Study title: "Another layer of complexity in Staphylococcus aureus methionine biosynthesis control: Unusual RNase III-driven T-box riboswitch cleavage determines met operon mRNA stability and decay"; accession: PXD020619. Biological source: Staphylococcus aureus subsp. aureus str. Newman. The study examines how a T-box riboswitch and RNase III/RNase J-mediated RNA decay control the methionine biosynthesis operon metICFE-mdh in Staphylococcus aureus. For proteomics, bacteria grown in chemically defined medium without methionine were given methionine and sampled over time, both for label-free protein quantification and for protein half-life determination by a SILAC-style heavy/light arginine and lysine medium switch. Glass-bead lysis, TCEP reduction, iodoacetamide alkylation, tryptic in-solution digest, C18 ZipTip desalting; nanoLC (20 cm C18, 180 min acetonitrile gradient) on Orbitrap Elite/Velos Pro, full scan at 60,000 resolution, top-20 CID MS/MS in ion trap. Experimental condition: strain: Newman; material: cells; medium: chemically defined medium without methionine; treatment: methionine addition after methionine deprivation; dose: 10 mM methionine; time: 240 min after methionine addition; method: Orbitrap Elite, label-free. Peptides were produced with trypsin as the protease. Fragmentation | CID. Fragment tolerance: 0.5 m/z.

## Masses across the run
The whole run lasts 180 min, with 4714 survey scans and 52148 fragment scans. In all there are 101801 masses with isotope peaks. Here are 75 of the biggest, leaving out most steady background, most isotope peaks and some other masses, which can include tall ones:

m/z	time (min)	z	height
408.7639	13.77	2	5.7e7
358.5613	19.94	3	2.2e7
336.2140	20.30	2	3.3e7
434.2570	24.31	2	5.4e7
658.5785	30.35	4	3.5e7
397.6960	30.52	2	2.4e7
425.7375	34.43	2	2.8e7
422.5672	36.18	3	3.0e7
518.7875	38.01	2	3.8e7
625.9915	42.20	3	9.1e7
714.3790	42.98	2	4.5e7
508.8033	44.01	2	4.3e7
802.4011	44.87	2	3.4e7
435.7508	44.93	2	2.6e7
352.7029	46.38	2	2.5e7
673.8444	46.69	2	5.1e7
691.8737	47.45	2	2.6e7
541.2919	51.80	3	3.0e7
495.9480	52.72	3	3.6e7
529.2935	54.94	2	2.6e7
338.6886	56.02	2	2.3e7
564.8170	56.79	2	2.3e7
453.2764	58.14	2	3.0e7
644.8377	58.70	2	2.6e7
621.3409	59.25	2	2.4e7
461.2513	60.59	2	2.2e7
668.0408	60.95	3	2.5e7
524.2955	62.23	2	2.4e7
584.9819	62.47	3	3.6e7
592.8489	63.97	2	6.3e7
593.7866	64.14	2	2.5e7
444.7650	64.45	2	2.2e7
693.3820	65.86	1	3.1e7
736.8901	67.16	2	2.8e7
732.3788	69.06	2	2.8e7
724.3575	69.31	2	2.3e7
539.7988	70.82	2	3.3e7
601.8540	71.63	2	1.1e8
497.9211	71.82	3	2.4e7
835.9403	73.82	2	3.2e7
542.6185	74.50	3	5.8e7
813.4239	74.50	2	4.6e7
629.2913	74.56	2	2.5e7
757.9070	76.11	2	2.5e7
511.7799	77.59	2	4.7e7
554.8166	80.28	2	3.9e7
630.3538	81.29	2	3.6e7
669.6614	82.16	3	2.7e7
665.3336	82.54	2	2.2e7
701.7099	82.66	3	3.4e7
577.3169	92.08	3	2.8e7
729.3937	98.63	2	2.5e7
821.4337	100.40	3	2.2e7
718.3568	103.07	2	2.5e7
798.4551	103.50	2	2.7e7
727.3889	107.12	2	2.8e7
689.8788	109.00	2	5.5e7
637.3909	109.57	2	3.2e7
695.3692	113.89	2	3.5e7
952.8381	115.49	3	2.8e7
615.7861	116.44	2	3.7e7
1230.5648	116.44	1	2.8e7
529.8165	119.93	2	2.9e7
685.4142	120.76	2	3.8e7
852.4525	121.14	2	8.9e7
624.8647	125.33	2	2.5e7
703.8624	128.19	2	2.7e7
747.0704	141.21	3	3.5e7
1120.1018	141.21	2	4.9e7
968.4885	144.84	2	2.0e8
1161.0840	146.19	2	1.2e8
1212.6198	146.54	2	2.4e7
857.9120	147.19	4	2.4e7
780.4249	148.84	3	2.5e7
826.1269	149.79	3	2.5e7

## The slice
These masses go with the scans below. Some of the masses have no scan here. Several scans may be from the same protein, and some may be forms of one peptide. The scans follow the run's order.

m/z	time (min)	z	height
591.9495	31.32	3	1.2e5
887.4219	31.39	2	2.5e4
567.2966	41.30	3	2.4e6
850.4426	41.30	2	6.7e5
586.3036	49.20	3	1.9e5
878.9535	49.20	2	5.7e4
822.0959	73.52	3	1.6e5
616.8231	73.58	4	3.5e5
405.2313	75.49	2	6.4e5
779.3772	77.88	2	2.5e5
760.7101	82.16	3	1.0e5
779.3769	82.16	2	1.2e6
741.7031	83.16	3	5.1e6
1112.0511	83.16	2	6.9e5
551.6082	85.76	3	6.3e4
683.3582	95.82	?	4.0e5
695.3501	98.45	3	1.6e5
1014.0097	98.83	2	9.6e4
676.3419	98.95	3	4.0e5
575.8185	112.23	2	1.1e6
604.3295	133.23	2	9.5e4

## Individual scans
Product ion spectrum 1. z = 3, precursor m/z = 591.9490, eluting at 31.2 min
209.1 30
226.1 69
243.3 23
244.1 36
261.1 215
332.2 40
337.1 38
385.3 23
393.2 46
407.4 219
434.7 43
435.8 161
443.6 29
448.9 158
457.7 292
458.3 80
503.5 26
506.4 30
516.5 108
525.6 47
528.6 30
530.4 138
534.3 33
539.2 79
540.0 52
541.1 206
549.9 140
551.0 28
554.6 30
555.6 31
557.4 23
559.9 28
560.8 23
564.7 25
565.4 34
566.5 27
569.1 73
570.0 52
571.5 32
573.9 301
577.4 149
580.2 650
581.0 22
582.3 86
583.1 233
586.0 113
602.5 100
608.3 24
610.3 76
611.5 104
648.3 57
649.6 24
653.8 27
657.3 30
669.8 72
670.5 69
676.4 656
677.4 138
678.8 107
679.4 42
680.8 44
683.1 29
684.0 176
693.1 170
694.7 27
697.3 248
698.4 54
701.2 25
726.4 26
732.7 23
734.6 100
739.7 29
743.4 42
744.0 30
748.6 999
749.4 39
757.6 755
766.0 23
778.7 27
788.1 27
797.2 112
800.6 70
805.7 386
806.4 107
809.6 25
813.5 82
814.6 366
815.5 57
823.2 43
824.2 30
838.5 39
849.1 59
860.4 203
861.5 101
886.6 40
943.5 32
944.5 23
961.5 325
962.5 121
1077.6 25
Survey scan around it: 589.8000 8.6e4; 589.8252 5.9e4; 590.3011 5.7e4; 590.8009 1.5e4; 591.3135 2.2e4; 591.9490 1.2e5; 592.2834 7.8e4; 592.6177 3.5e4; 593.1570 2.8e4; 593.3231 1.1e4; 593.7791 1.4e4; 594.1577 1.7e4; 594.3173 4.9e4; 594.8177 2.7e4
Interpreted peaks: y2 = 261.1 | y5 = 610.3 | y6 = 697.3 | y7 = 860.4 | y8 = 961.5 | y9^2 = 549.9 | b4 = 577.4 | b5 = 676.4 | b6 = 813.5 | b6^2 = 407.4 | b7^2 = 457.7 | b8 = 1077.6 | b9^2 = 583.1 | b10^2 = 611.5 | b11^2 = 693.1 | b12^2 = 757.6 | b13^2 = 814.6 | y2-NH3 = 244.1 | b7-H2O^2 = 448.9 | b8-H2O^2 = 530.4 | b9-H2O^2 = 573.9 | b10-H2O^2 = 602.5 | b11-H2O^2 = 684.0 | b12-H2O^2 = 748.6 | parent-H2O^3 = 586.0 | b5 M+1 = 677.4 | y6 M+1 = 698.4 | y7 M+1 = 861.5 | y8 M+1 = 962.5
Interpretation: RWYAVHTYSGYENK - confident
Protein: Transcription termination/antitermination protein NusG (nusG, P0C1S3)

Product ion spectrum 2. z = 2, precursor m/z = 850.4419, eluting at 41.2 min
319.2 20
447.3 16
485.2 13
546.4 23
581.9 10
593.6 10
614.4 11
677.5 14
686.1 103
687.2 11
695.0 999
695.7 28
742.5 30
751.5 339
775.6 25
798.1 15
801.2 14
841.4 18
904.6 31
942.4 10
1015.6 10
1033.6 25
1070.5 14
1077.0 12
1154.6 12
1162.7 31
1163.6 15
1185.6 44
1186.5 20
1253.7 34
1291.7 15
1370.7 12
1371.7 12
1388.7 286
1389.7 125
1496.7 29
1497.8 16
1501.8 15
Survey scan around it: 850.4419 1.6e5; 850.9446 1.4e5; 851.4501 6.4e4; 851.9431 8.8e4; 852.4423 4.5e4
Interpreted peaks: y3 = 319.2 | y4 = 447.3 | y5 = 546.4 | y7 = 775.6 | y8 = 904.6 | y9 = 1033.6 | y10 = 1162.7 | y12 = 1388.7 | y12^2 = 695.0 | y13^2 = 751.5 | b10 = 1154.6 | b11 = 1253.7 | b13 = 1496.7 | y12-H2O = 1370.7 | y12-H2O^2 = 686.1 | y13-H2O^2 = 742.5 | y10 M+1 = 1163.6 | y12 M+1 = 1389.7 | b13 M+1 = 1497.8
Interpretation: VVIPEEEETQVKDGK - confident
Protein: Transcription termination/antitermination protein NusG (nusG, P0C1S3)

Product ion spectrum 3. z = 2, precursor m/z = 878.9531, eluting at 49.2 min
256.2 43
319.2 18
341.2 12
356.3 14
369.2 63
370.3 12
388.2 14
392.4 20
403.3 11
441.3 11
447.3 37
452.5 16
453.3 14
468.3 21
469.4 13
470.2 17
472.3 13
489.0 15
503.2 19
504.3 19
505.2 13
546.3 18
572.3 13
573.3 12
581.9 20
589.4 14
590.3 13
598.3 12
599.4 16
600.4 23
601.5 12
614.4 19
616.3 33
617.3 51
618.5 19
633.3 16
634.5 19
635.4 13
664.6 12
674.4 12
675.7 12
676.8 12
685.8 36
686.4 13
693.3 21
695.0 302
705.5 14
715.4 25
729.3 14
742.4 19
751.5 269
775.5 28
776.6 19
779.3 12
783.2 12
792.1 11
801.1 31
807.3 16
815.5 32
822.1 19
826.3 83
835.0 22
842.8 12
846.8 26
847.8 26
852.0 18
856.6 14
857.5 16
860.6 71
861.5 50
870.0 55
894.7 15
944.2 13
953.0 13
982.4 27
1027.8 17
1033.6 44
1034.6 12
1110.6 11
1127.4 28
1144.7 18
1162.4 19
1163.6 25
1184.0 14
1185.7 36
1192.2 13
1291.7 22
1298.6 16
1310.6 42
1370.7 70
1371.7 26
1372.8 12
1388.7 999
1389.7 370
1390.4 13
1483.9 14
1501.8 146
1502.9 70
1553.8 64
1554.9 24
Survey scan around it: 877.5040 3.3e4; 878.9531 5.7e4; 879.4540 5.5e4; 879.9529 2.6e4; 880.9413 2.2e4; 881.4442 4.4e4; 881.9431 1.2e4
Compared with scan 2, this peptide measures about 57.02 Da heavier. Shared peaks include scan 2's y4, y7, y9, y12, y12^2 and y13^2. Shifted by that mass: that scan's b11 to 1310.6, b13 to 1553.8.
Interpreted peaks: y4 = 447.3 | y7 = 775.5 | y9 = 1033.6 | y10^2 = 581.9 | y11 = 1291.7 | y12 = 1388.7 | y12^2 = 695.0 | y13 = 1501.8 | y13^2 = 751.5 | y14^2 = 801.1 | b2 = 256.2 | b3 = 369.2 | b8 = 982.4 | b11 = 1310.6 | b13 = 1553.8 | y12-H2O = 1370.7 | parent-H2O^2 = 870.0 | b3 M+1 = 370.3 | y9 M+1 = 1034.6 | y12 M+1 = 1389.7 | y13 M+1 = 1502.9 | b13 M+1 = 1554.9
Interpretation: (cam)-VVIPEEEETQVKDGK - probable
Protein: Transcription termination/antitermination protein NusG (nusG, P0C1S3)

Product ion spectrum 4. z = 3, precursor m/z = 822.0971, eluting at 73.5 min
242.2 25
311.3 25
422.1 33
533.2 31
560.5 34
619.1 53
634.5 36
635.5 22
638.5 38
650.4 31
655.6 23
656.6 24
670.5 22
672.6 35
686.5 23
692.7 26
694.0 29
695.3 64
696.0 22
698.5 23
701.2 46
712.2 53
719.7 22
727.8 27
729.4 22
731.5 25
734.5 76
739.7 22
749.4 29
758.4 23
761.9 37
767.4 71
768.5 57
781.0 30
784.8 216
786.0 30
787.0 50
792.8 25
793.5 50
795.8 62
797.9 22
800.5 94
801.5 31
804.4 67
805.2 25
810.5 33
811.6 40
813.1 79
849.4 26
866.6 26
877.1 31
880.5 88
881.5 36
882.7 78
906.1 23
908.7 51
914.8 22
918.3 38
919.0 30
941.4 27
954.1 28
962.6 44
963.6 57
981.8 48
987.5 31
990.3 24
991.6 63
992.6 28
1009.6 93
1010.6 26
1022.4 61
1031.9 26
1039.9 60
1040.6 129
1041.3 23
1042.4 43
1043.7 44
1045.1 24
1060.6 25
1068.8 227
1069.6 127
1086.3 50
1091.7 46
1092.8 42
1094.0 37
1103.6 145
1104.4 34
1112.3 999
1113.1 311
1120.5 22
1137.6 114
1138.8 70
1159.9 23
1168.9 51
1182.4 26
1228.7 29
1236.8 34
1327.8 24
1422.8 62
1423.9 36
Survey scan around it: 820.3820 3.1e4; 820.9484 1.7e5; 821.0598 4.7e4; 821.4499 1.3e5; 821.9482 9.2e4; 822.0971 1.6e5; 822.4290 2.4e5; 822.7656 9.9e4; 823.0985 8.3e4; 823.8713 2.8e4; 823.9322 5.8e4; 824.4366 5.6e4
Interpreted peaks: y5 = 638.5 | y6 = 767.4 | y7 = 880.5 | y8 = 1009.6 | y9 = 1137.6 | y10 = 1236.8 | y12 = 1422.8 | y19^2 = 1068.8 | y20^2 = 1112.3 | y21^3 = 784.8 | b2 = 242.2 | b12 = 1228.7 | b13 = 1327.8 | y6-H2O = 749.4 | y7 M+1 = 881.5 | y8 M+1 = 1010.6 | y9 M+1 = 1138.8 | y12 M+1 = 1423.9
Interpretation: IKSGPFANQVGEVQEIETDKFK - confident
Protein: Transcription termination/antitermination protein NusG (nusG, P0C1S3)

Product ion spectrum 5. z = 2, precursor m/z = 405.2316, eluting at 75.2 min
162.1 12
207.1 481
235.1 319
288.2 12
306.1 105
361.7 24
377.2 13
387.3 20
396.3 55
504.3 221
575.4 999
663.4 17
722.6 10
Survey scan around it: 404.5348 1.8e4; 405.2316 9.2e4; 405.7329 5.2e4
Interpreted peaks: y4 = 504.3 | y5 = 575.4 | y6^2 = 361.7 | b2 = 235.1 | b3 = 306.1 | b6 = 663.4 | b3-H2O = 288.2 | a2 = 207.1 | parent-H2O^2 = 396.3
Interpretation: SFAPFLK - confident
Protein: Mannitol-1-phosphate 5-dehydrogenase (mtlD, A6QJ00)

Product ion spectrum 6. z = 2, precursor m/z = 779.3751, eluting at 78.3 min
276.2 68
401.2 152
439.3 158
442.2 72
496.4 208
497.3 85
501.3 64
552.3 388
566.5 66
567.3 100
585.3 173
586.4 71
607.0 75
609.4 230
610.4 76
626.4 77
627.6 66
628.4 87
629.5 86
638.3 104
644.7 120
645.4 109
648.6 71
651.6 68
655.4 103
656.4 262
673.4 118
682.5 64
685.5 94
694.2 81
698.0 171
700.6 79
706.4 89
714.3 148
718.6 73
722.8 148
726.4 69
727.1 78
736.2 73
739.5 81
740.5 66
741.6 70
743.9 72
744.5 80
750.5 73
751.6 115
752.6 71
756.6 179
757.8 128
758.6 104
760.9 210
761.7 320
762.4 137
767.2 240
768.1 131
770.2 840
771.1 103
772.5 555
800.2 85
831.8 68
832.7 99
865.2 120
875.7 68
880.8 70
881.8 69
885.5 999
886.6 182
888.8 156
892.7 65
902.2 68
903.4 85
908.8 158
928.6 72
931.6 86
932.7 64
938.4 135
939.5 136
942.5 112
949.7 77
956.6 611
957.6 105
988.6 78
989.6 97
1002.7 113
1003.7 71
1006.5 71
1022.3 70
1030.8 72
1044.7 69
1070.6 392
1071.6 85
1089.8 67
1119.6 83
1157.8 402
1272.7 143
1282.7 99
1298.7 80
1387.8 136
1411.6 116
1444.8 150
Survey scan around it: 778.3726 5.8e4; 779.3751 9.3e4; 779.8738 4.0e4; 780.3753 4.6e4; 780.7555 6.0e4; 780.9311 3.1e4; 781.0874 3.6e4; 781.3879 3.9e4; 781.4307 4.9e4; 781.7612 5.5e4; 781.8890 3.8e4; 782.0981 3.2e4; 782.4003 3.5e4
Interpreted peaks: no ion series assigned
Interpretation: no confident match

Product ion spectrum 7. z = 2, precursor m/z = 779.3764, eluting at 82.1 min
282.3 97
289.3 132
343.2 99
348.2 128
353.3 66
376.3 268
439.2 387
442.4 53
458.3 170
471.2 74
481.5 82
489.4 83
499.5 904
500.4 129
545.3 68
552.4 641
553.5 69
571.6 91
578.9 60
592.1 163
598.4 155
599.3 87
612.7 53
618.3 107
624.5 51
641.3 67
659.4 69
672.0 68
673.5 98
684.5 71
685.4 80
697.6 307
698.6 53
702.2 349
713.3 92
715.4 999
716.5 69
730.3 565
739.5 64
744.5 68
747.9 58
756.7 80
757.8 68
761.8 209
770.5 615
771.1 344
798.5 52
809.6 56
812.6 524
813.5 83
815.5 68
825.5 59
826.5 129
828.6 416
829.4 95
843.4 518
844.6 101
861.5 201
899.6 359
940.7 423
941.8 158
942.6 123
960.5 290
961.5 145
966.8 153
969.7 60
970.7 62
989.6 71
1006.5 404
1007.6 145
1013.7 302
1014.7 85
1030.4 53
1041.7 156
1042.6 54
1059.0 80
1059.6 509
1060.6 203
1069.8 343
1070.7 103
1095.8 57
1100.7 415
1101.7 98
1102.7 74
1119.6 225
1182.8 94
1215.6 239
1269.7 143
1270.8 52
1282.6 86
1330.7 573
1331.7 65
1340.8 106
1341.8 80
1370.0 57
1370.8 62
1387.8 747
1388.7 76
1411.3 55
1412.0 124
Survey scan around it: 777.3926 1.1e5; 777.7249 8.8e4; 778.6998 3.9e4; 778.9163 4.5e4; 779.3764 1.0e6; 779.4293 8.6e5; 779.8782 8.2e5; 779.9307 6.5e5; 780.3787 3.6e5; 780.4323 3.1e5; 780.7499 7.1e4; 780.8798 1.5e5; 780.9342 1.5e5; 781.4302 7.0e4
Interpreted peaks: y3 = 439.2 | y4 = 552.4 | y5 = 715.4 | y6 = 828.6 | y7 = 899.6 | y8 = 1013.7 | y9 = 1100.7 | y10 = 1215.6 | y11 = 1330.7 | y12 = 1387.8 | b3 = 343.2 | b4 = 458.3 | b5 = 545.3 | b6 = 659.4 | b7 = 730.3 | b8 = 843.4 | b9 = 1006.5 | b10 = 1119.6 | b11 = 1282.6 | y12-NH3 = 1370.8 | b6-H2O = 641.3 | b7-NH3 = 713.3 | b8-H2O = 825.5 | b8-NH3 = 826.5 | b9-NH3 = 989.6 | a8 = 815.5 | parent-H2O^2 = 770.5 | y4 M+1 = 553.5 | y5 M+1 = 716.5 | b8 M+1 = 844.6 | b9 M+1 = 1007.6 | y8 M+1 = 1014.7 | y9 M+1 = 1101.7 | y11 M+1 = 1331.7 | y12 M+1 = 1388.7
Interpretation: (cam)-IGDDSNALYLYEK - likely
Protein: Bacterial non-heme ferritin (ftnA, Q99SZ3), if the peptide is right

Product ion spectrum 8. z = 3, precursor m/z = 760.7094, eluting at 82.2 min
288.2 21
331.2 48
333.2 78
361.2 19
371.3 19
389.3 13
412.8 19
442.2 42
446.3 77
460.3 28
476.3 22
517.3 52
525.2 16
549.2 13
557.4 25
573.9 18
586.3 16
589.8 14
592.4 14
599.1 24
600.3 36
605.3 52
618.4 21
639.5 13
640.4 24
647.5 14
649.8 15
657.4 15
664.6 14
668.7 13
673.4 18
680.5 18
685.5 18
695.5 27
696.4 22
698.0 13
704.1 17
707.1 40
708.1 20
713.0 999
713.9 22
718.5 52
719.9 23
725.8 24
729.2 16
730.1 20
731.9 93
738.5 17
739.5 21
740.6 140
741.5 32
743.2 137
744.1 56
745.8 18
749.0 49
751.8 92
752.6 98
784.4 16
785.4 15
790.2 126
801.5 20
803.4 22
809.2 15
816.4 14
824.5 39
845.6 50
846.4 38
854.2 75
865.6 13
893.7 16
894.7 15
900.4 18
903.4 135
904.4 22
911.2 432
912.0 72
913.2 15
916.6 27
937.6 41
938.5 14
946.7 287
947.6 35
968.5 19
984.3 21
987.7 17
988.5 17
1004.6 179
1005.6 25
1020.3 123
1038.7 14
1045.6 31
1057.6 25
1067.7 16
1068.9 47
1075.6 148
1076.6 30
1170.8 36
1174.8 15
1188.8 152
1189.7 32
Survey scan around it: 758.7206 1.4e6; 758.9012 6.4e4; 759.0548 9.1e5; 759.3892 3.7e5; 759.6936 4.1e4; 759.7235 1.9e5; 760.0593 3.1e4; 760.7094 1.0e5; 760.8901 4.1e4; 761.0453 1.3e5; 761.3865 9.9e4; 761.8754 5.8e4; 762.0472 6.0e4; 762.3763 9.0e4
Interpreted peaks: y5 = 695.5 | y6 = 824.5 | y12^2 = 740.6 | y13^2 = 790.2 | y14^2 = 854.2 | y15^2 = 911.2 | y16^2 = 946.7 | y17^2 = 1020.3 | y18^3 = 713.0 | b5 = 460.3 | b5-H2O = 442.2
Interpretation: SGPFANQVGEVQEIETDK(cam)FK - possible or SGPFANQVGEVQEIETD(cam)KFK - unlikely or SGPFANQVGEVQEIETDKFK(cam) - unlikely
Protein: Transcription termination/antitermination protein NusG (nusG, P0C1S3), if the peptide is right

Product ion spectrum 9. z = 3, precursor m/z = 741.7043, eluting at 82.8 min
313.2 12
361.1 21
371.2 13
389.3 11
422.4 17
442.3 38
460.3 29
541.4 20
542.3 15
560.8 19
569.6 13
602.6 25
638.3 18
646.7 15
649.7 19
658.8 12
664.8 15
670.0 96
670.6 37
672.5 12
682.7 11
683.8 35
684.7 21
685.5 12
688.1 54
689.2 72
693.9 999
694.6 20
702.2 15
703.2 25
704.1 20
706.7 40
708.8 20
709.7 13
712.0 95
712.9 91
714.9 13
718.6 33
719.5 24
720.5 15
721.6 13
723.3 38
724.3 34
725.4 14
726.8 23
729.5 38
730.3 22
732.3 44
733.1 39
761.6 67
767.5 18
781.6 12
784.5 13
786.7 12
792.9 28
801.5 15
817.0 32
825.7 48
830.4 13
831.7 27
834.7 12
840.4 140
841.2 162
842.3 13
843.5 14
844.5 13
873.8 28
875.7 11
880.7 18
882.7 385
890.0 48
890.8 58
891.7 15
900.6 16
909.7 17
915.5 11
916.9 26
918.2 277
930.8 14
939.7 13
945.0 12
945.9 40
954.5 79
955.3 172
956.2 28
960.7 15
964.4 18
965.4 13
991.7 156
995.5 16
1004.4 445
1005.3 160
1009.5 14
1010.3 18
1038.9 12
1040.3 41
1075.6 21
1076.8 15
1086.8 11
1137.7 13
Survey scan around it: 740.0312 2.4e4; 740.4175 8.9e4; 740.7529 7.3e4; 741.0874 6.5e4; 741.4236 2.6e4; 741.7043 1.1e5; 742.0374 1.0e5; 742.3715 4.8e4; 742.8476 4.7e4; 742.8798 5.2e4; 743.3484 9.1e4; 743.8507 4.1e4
Interpreted peaks: y12^2 = 712.0 | y13^2 = 761.6 | y14^2 = 825.7 | y15^2 = 882.7 | y16^2 = 918.2 | y17^2 = 991.7 | y18^2 = 1040.3 | y18^3 = 693.9 | b5 = 460.3 | b9-H2O = 840.4 | b9-NH3 = 841.2 | b9-NH3 M+1 = 842.3
Interpretation: SGPFANQVGEVQEIETDKFK - confident
Protein: Transcription termination/antitermination protein NusG (nusG, P0C1S3)

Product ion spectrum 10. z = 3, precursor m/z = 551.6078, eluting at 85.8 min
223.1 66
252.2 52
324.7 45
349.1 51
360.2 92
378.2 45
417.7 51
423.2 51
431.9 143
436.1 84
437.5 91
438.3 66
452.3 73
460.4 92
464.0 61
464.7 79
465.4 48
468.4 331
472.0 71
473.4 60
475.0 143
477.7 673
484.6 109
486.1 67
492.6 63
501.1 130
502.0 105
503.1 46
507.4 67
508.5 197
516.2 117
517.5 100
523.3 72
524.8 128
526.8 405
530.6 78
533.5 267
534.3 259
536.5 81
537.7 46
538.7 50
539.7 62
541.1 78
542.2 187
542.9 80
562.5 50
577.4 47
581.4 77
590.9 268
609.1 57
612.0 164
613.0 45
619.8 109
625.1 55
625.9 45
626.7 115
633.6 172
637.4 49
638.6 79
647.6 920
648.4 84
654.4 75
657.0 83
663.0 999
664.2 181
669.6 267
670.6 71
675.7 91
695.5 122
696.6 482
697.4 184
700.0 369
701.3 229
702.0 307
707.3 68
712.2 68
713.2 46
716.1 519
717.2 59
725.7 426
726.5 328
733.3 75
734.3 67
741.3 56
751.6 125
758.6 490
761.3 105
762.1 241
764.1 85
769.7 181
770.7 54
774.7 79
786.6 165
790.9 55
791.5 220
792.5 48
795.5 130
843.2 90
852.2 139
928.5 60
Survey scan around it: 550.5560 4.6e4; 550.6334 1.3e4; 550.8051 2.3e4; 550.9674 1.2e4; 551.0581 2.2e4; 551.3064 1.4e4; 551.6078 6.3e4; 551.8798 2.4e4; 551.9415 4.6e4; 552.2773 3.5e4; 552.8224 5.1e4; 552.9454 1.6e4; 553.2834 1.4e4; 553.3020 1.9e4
Interpreted peaks: no ion series assigned
Interpretation: unassigned

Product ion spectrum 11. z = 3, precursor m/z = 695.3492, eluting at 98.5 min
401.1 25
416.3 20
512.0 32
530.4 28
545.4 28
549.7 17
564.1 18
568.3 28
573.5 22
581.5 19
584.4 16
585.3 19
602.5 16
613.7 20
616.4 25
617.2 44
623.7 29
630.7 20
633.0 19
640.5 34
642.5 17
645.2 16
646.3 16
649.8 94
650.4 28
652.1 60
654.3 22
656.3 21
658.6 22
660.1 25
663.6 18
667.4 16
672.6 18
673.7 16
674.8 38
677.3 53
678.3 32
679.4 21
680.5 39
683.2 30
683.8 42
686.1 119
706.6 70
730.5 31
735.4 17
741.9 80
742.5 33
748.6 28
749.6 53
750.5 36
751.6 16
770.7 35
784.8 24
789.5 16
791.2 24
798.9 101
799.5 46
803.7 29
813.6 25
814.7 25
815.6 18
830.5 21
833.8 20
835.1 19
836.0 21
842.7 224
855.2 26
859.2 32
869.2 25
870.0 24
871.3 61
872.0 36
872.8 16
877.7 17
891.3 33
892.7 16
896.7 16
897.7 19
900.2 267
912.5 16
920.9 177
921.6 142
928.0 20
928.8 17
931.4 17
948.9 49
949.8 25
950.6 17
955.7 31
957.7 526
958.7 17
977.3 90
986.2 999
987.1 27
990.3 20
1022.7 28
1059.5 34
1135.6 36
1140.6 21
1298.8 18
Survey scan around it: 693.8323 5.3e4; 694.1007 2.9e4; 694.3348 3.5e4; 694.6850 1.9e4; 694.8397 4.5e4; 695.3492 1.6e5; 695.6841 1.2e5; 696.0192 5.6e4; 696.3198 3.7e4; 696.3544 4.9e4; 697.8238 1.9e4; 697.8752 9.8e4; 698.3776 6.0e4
Interpreted peaks: y4 = 416.3 | y5 = 545.4 | y6 = 730.5 | y9 = 1135.6 | y9^2 = 568.3 | y10^2 = 649.8 | y11^2 = 706.6 | y12^2 = 741.9 | y13^2 = 798.9 | y14^2 = 842.7 | y15^2 = 900.2 | y16^2 = 957.7 | y17^2 = 986.2 | b4 = 401.1 | y17-H2O^2 = 977.3
Interpretation: IGDDSNALYLYEK(cam)ELGAR - likely
Protein: Bacterial non-heme ferritin (ftnA, Q99SZ3), if the peptide is right

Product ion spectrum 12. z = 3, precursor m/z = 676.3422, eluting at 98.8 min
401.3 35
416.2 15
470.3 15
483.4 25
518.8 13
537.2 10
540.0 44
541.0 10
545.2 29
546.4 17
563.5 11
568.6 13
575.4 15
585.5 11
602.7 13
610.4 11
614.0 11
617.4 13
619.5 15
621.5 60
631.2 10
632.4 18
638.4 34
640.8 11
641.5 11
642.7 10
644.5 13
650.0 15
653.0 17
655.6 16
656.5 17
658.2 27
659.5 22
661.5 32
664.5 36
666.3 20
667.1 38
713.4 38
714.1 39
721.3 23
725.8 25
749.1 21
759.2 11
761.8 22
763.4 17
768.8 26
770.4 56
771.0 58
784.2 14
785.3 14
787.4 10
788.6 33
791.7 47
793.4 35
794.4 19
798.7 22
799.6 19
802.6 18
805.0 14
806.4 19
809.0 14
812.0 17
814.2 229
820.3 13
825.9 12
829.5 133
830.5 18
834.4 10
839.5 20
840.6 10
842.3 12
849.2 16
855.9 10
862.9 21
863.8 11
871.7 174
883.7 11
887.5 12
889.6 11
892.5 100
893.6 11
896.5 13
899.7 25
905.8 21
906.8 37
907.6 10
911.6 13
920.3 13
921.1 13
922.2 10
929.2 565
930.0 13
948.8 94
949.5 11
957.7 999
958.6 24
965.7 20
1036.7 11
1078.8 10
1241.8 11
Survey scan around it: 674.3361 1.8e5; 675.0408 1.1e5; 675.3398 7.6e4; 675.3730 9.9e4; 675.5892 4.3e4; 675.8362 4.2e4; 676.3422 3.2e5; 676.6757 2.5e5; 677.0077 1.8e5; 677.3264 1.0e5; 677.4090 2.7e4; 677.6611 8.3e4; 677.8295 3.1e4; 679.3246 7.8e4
Interpreted peaks: y5 = 545.2 | y8 = 965.7 | y8^2 = 483.4 | y9^2 = 540.0 | y10^2 = 621.5 | y12^2 = 713.4 | y13^2 = 770.4 | y14^2 = 814.2 | y15^2 = 871.7 | y16^2 = 929.2 | y17^2 = 957.7 | b4 = 401.3 | y17-H2O^2 or y17-NH3^2 = 948.8
Interpretation: IGDDSNALYLYEKELGAR - confident
Protein: Bacterial non-heme ferritin (ftnA, Q99SZ3)

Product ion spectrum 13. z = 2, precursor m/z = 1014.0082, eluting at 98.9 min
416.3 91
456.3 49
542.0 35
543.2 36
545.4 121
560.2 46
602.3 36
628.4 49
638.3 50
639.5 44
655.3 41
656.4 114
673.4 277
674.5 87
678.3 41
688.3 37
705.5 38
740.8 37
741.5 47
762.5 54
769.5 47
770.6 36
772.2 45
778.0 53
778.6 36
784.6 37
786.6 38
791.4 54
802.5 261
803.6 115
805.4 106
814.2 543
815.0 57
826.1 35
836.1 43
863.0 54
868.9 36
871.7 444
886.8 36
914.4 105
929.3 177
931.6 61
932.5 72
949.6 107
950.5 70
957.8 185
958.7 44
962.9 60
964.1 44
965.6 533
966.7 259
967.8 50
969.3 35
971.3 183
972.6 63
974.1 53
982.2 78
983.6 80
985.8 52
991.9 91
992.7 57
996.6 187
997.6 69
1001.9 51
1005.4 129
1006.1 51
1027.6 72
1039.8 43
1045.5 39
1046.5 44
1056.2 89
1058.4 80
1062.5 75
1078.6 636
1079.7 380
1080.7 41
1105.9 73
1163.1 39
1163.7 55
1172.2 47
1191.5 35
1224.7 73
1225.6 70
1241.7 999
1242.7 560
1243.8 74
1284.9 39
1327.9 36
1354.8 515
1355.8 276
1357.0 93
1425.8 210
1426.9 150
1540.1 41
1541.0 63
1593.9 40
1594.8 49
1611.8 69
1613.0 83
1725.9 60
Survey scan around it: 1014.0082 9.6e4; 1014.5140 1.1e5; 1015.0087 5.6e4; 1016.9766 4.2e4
The same neutral mass as scan 12, at another charge and at about the same time. Recurring here: scan 12's y5, y8, y14^2, y15^2, y16^2 and y17^2.
Interpreted peaks: y4 = 416.3 | y5 = 545.4 | y7 = 802.5 | y8 = 965.6 | y9 = 1078.6 | y10 = 1241.7 | y11 = 1354.8 | y12 = 1425.8 | y14^2 = 814.2 | y15^2 = 871.7 | y16^2 = 929.3 | y17^2 = 957.8 | b6 = 602.3 | b8 = 786.6 | b9 = 949.6 | b10 = 1062.5 | b11 = 1225.6 | b14 = 1611.8 | y7-H2O = 784.6 | y10-NH3 = 1224.7 | b7-H2O = 655.3 | b7-NH3 = 656.4 | b8-NH3 = 769.5 | b9-NH3 = 932.5 | b10-NH3 = 1045.5 | b14-NH3 = 1594.8 | y6 or b7 = 673.4 | parent-H2O^2 = 1005.4 | y7 M+1 = 803.6 | b9 M+1 = 950.5 | y8 M+1 = 966.7 | y9 M+1 = 1079.7 | y10 M+1 = 1242.7 | y11 M+1 = 1355.8 | y12 M+1 = 1426.9 | b14 M+1 = 1613.0
Interpretation: IGDDSNALYLYEKELGAR - confident
Protein: Bacterial non-heme ferritin (ftnA, Q99SZ3)

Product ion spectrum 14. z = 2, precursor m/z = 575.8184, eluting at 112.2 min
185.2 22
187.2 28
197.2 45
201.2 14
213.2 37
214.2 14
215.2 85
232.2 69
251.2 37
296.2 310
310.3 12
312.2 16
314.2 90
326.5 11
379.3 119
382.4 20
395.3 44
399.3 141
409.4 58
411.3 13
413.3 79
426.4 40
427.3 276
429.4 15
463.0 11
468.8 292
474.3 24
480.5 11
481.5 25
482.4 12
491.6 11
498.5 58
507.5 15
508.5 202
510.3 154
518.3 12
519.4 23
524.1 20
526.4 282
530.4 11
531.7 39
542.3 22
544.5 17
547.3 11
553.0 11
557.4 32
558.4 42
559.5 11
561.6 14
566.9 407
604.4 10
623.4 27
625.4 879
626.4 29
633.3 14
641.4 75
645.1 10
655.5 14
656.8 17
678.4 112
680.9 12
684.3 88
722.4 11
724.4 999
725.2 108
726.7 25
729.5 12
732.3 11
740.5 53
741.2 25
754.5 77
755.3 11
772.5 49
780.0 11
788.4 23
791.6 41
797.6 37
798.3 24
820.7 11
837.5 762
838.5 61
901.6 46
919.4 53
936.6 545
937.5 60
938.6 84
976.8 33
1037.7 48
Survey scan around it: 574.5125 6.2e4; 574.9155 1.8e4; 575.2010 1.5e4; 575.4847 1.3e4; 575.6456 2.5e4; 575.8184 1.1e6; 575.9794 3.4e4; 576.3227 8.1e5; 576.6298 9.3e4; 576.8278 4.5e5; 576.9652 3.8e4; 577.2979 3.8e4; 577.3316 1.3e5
Interpreted peaks: y2 = 232.2 | y3 = 379.3 | y4 = 510.3 | y5 = 625.4 | y6 = 724.4 | y7 = 837.5 | y8 = 936.6 | y8^2 = 468.8 | y9 = 1037.7 | y9^2 = 519.4 | b2 = 215.2 | b3 = 314.2 | b4 = 427.3 | b5 = 526.4 | b6 = 641.4 | b7 = 772.5 | b2-H2O = 197.2 | b3-H2O = 296.2 | b4-H2O = 409.4 | b5-H2O = 508.5 | b6-H2O = 623.4 | b7-H2O = 754.5 | b8-H2O = 901.6 | a2 = 187.2 | a4 = 399.3 | a5 = 498.5 | parent-H2O^2 = 566.9 | y5 M+1 = 626.4 | b7-H2O M+1 = 755.3 | y7 M+1 = 838.5 | y8 M+1 = 937.5
Interpretation: LTVLVDMFGR - confident
Protein: Transcription termination/antitermination protein NusG (nusG, P0C1S3)

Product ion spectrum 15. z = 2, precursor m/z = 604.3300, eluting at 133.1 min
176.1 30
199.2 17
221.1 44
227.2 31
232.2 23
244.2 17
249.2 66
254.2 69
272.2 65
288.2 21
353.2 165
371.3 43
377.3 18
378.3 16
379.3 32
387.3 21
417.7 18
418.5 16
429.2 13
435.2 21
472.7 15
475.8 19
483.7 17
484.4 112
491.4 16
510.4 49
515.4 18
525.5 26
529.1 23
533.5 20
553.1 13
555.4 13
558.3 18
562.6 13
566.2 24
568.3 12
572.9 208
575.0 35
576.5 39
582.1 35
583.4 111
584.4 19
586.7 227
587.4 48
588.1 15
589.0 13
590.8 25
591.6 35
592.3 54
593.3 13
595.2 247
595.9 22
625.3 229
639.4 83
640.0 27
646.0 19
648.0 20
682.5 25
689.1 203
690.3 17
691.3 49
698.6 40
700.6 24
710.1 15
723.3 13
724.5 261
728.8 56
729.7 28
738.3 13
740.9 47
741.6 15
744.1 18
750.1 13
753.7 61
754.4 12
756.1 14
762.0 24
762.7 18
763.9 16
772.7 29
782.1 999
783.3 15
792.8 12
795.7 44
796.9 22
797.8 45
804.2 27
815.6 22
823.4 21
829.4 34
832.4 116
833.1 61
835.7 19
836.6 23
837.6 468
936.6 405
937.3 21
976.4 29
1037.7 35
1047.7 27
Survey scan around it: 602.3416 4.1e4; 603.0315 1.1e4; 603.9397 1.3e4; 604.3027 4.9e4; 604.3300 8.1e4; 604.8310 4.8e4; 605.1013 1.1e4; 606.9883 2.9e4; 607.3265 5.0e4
Against scan 14, the neutral mass is about 57.02 Da heavier. Recurring here: scan 14's y2, y3, y4, y5, y6, y7, y8 and y9. Shifted by that mass: that scan's b2 to 272.2, b3 to 371.3, b4 to 484.4, b5 to 583.4, b7 to 829.4.
Interpreted peaks: y2 = 232.2 | y3 = 379.3 | y4 = 510.4 | y5 = 625.3 | y6 = 724.5 | y7 = 837.6 | y8 = 936.6 | y9 = 1037.7 | b2 = 272.2 | b3 = 371.3 | b4 = 484.4 | b5 = 583.4 | b7 = 829.4 | b2-H2O = 254.2 | b3-H2O = 353.2 | parent-H2O^2 = 595.2 | b5 M+1 = 584.4
Interpretation: (cam)-LTVLVDMFGR - likely
Protein: Transcription termination/antitermination protein NusG (nusG, P0C1S3), if the peptide is right

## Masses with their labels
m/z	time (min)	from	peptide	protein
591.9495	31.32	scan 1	RWYAVHTYSGYENK	nusG
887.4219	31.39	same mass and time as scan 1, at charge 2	RWYAVHTYSGYENK	nusG
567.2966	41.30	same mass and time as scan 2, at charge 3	VVIPEEEETQVKDGK	nusG
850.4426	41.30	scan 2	VVIPEEEETQVKDGK	nusG
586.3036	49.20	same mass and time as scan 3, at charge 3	(cam)-VVIPEEEETQVKDGK	nusG
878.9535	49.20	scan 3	(cam)-VVIPEEEETQVKDGK	nusG
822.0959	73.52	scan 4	IKSGPFANQVGEVQEIETDKFK	nusG
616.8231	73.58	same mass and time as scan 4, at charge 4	IKSGPFANQVGEVQEIETDKFK	nusG
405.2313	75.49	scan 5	SFAPFLK	mtlD
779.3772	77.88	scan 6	unlabelled	-
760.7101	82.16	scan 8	SGPFANQVGEVQEIETDK(cam)FK (only a guess)	nusG, if the peptide is right
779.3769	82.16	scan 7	(cam)-IGDDSNALYLYEK (uncertain)	ftnA, if the peptide is right
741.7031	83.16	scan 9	SGPFANQVGEVQEIETDKFK	nusG
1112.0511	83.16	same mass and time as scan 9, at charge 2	SGPFANQVGEVQEIETDKFK	nusG
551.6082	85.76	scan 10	unlabelled	-
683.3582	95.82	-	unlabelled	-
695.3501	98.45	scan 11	IGDDSNALYLYEK(cam)ELGAR (uncertain)	ftnA, if the peptide is right
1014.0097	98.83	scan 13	IGDDSNALYLYEKELGAR	ftnA
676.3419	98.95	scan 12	IGDDSNALYLYEKELGAR	ftnA
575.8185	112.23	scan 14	LTVLVDMFGR	nusG
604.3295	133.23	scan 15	(cam)-LTVLVDMFGR (uncertain)	nusG, if the peptide is right

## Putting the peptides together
- Scans 1, 2, 3, 4, 9 and 14: 5 peptides of Transcription termination/antitermination protein NusG (nusG, P0C1S3). These scans cover residues 9-22, 43-57 and 137-168 of its 182 residues. Scans 8 and 15 may belong here too.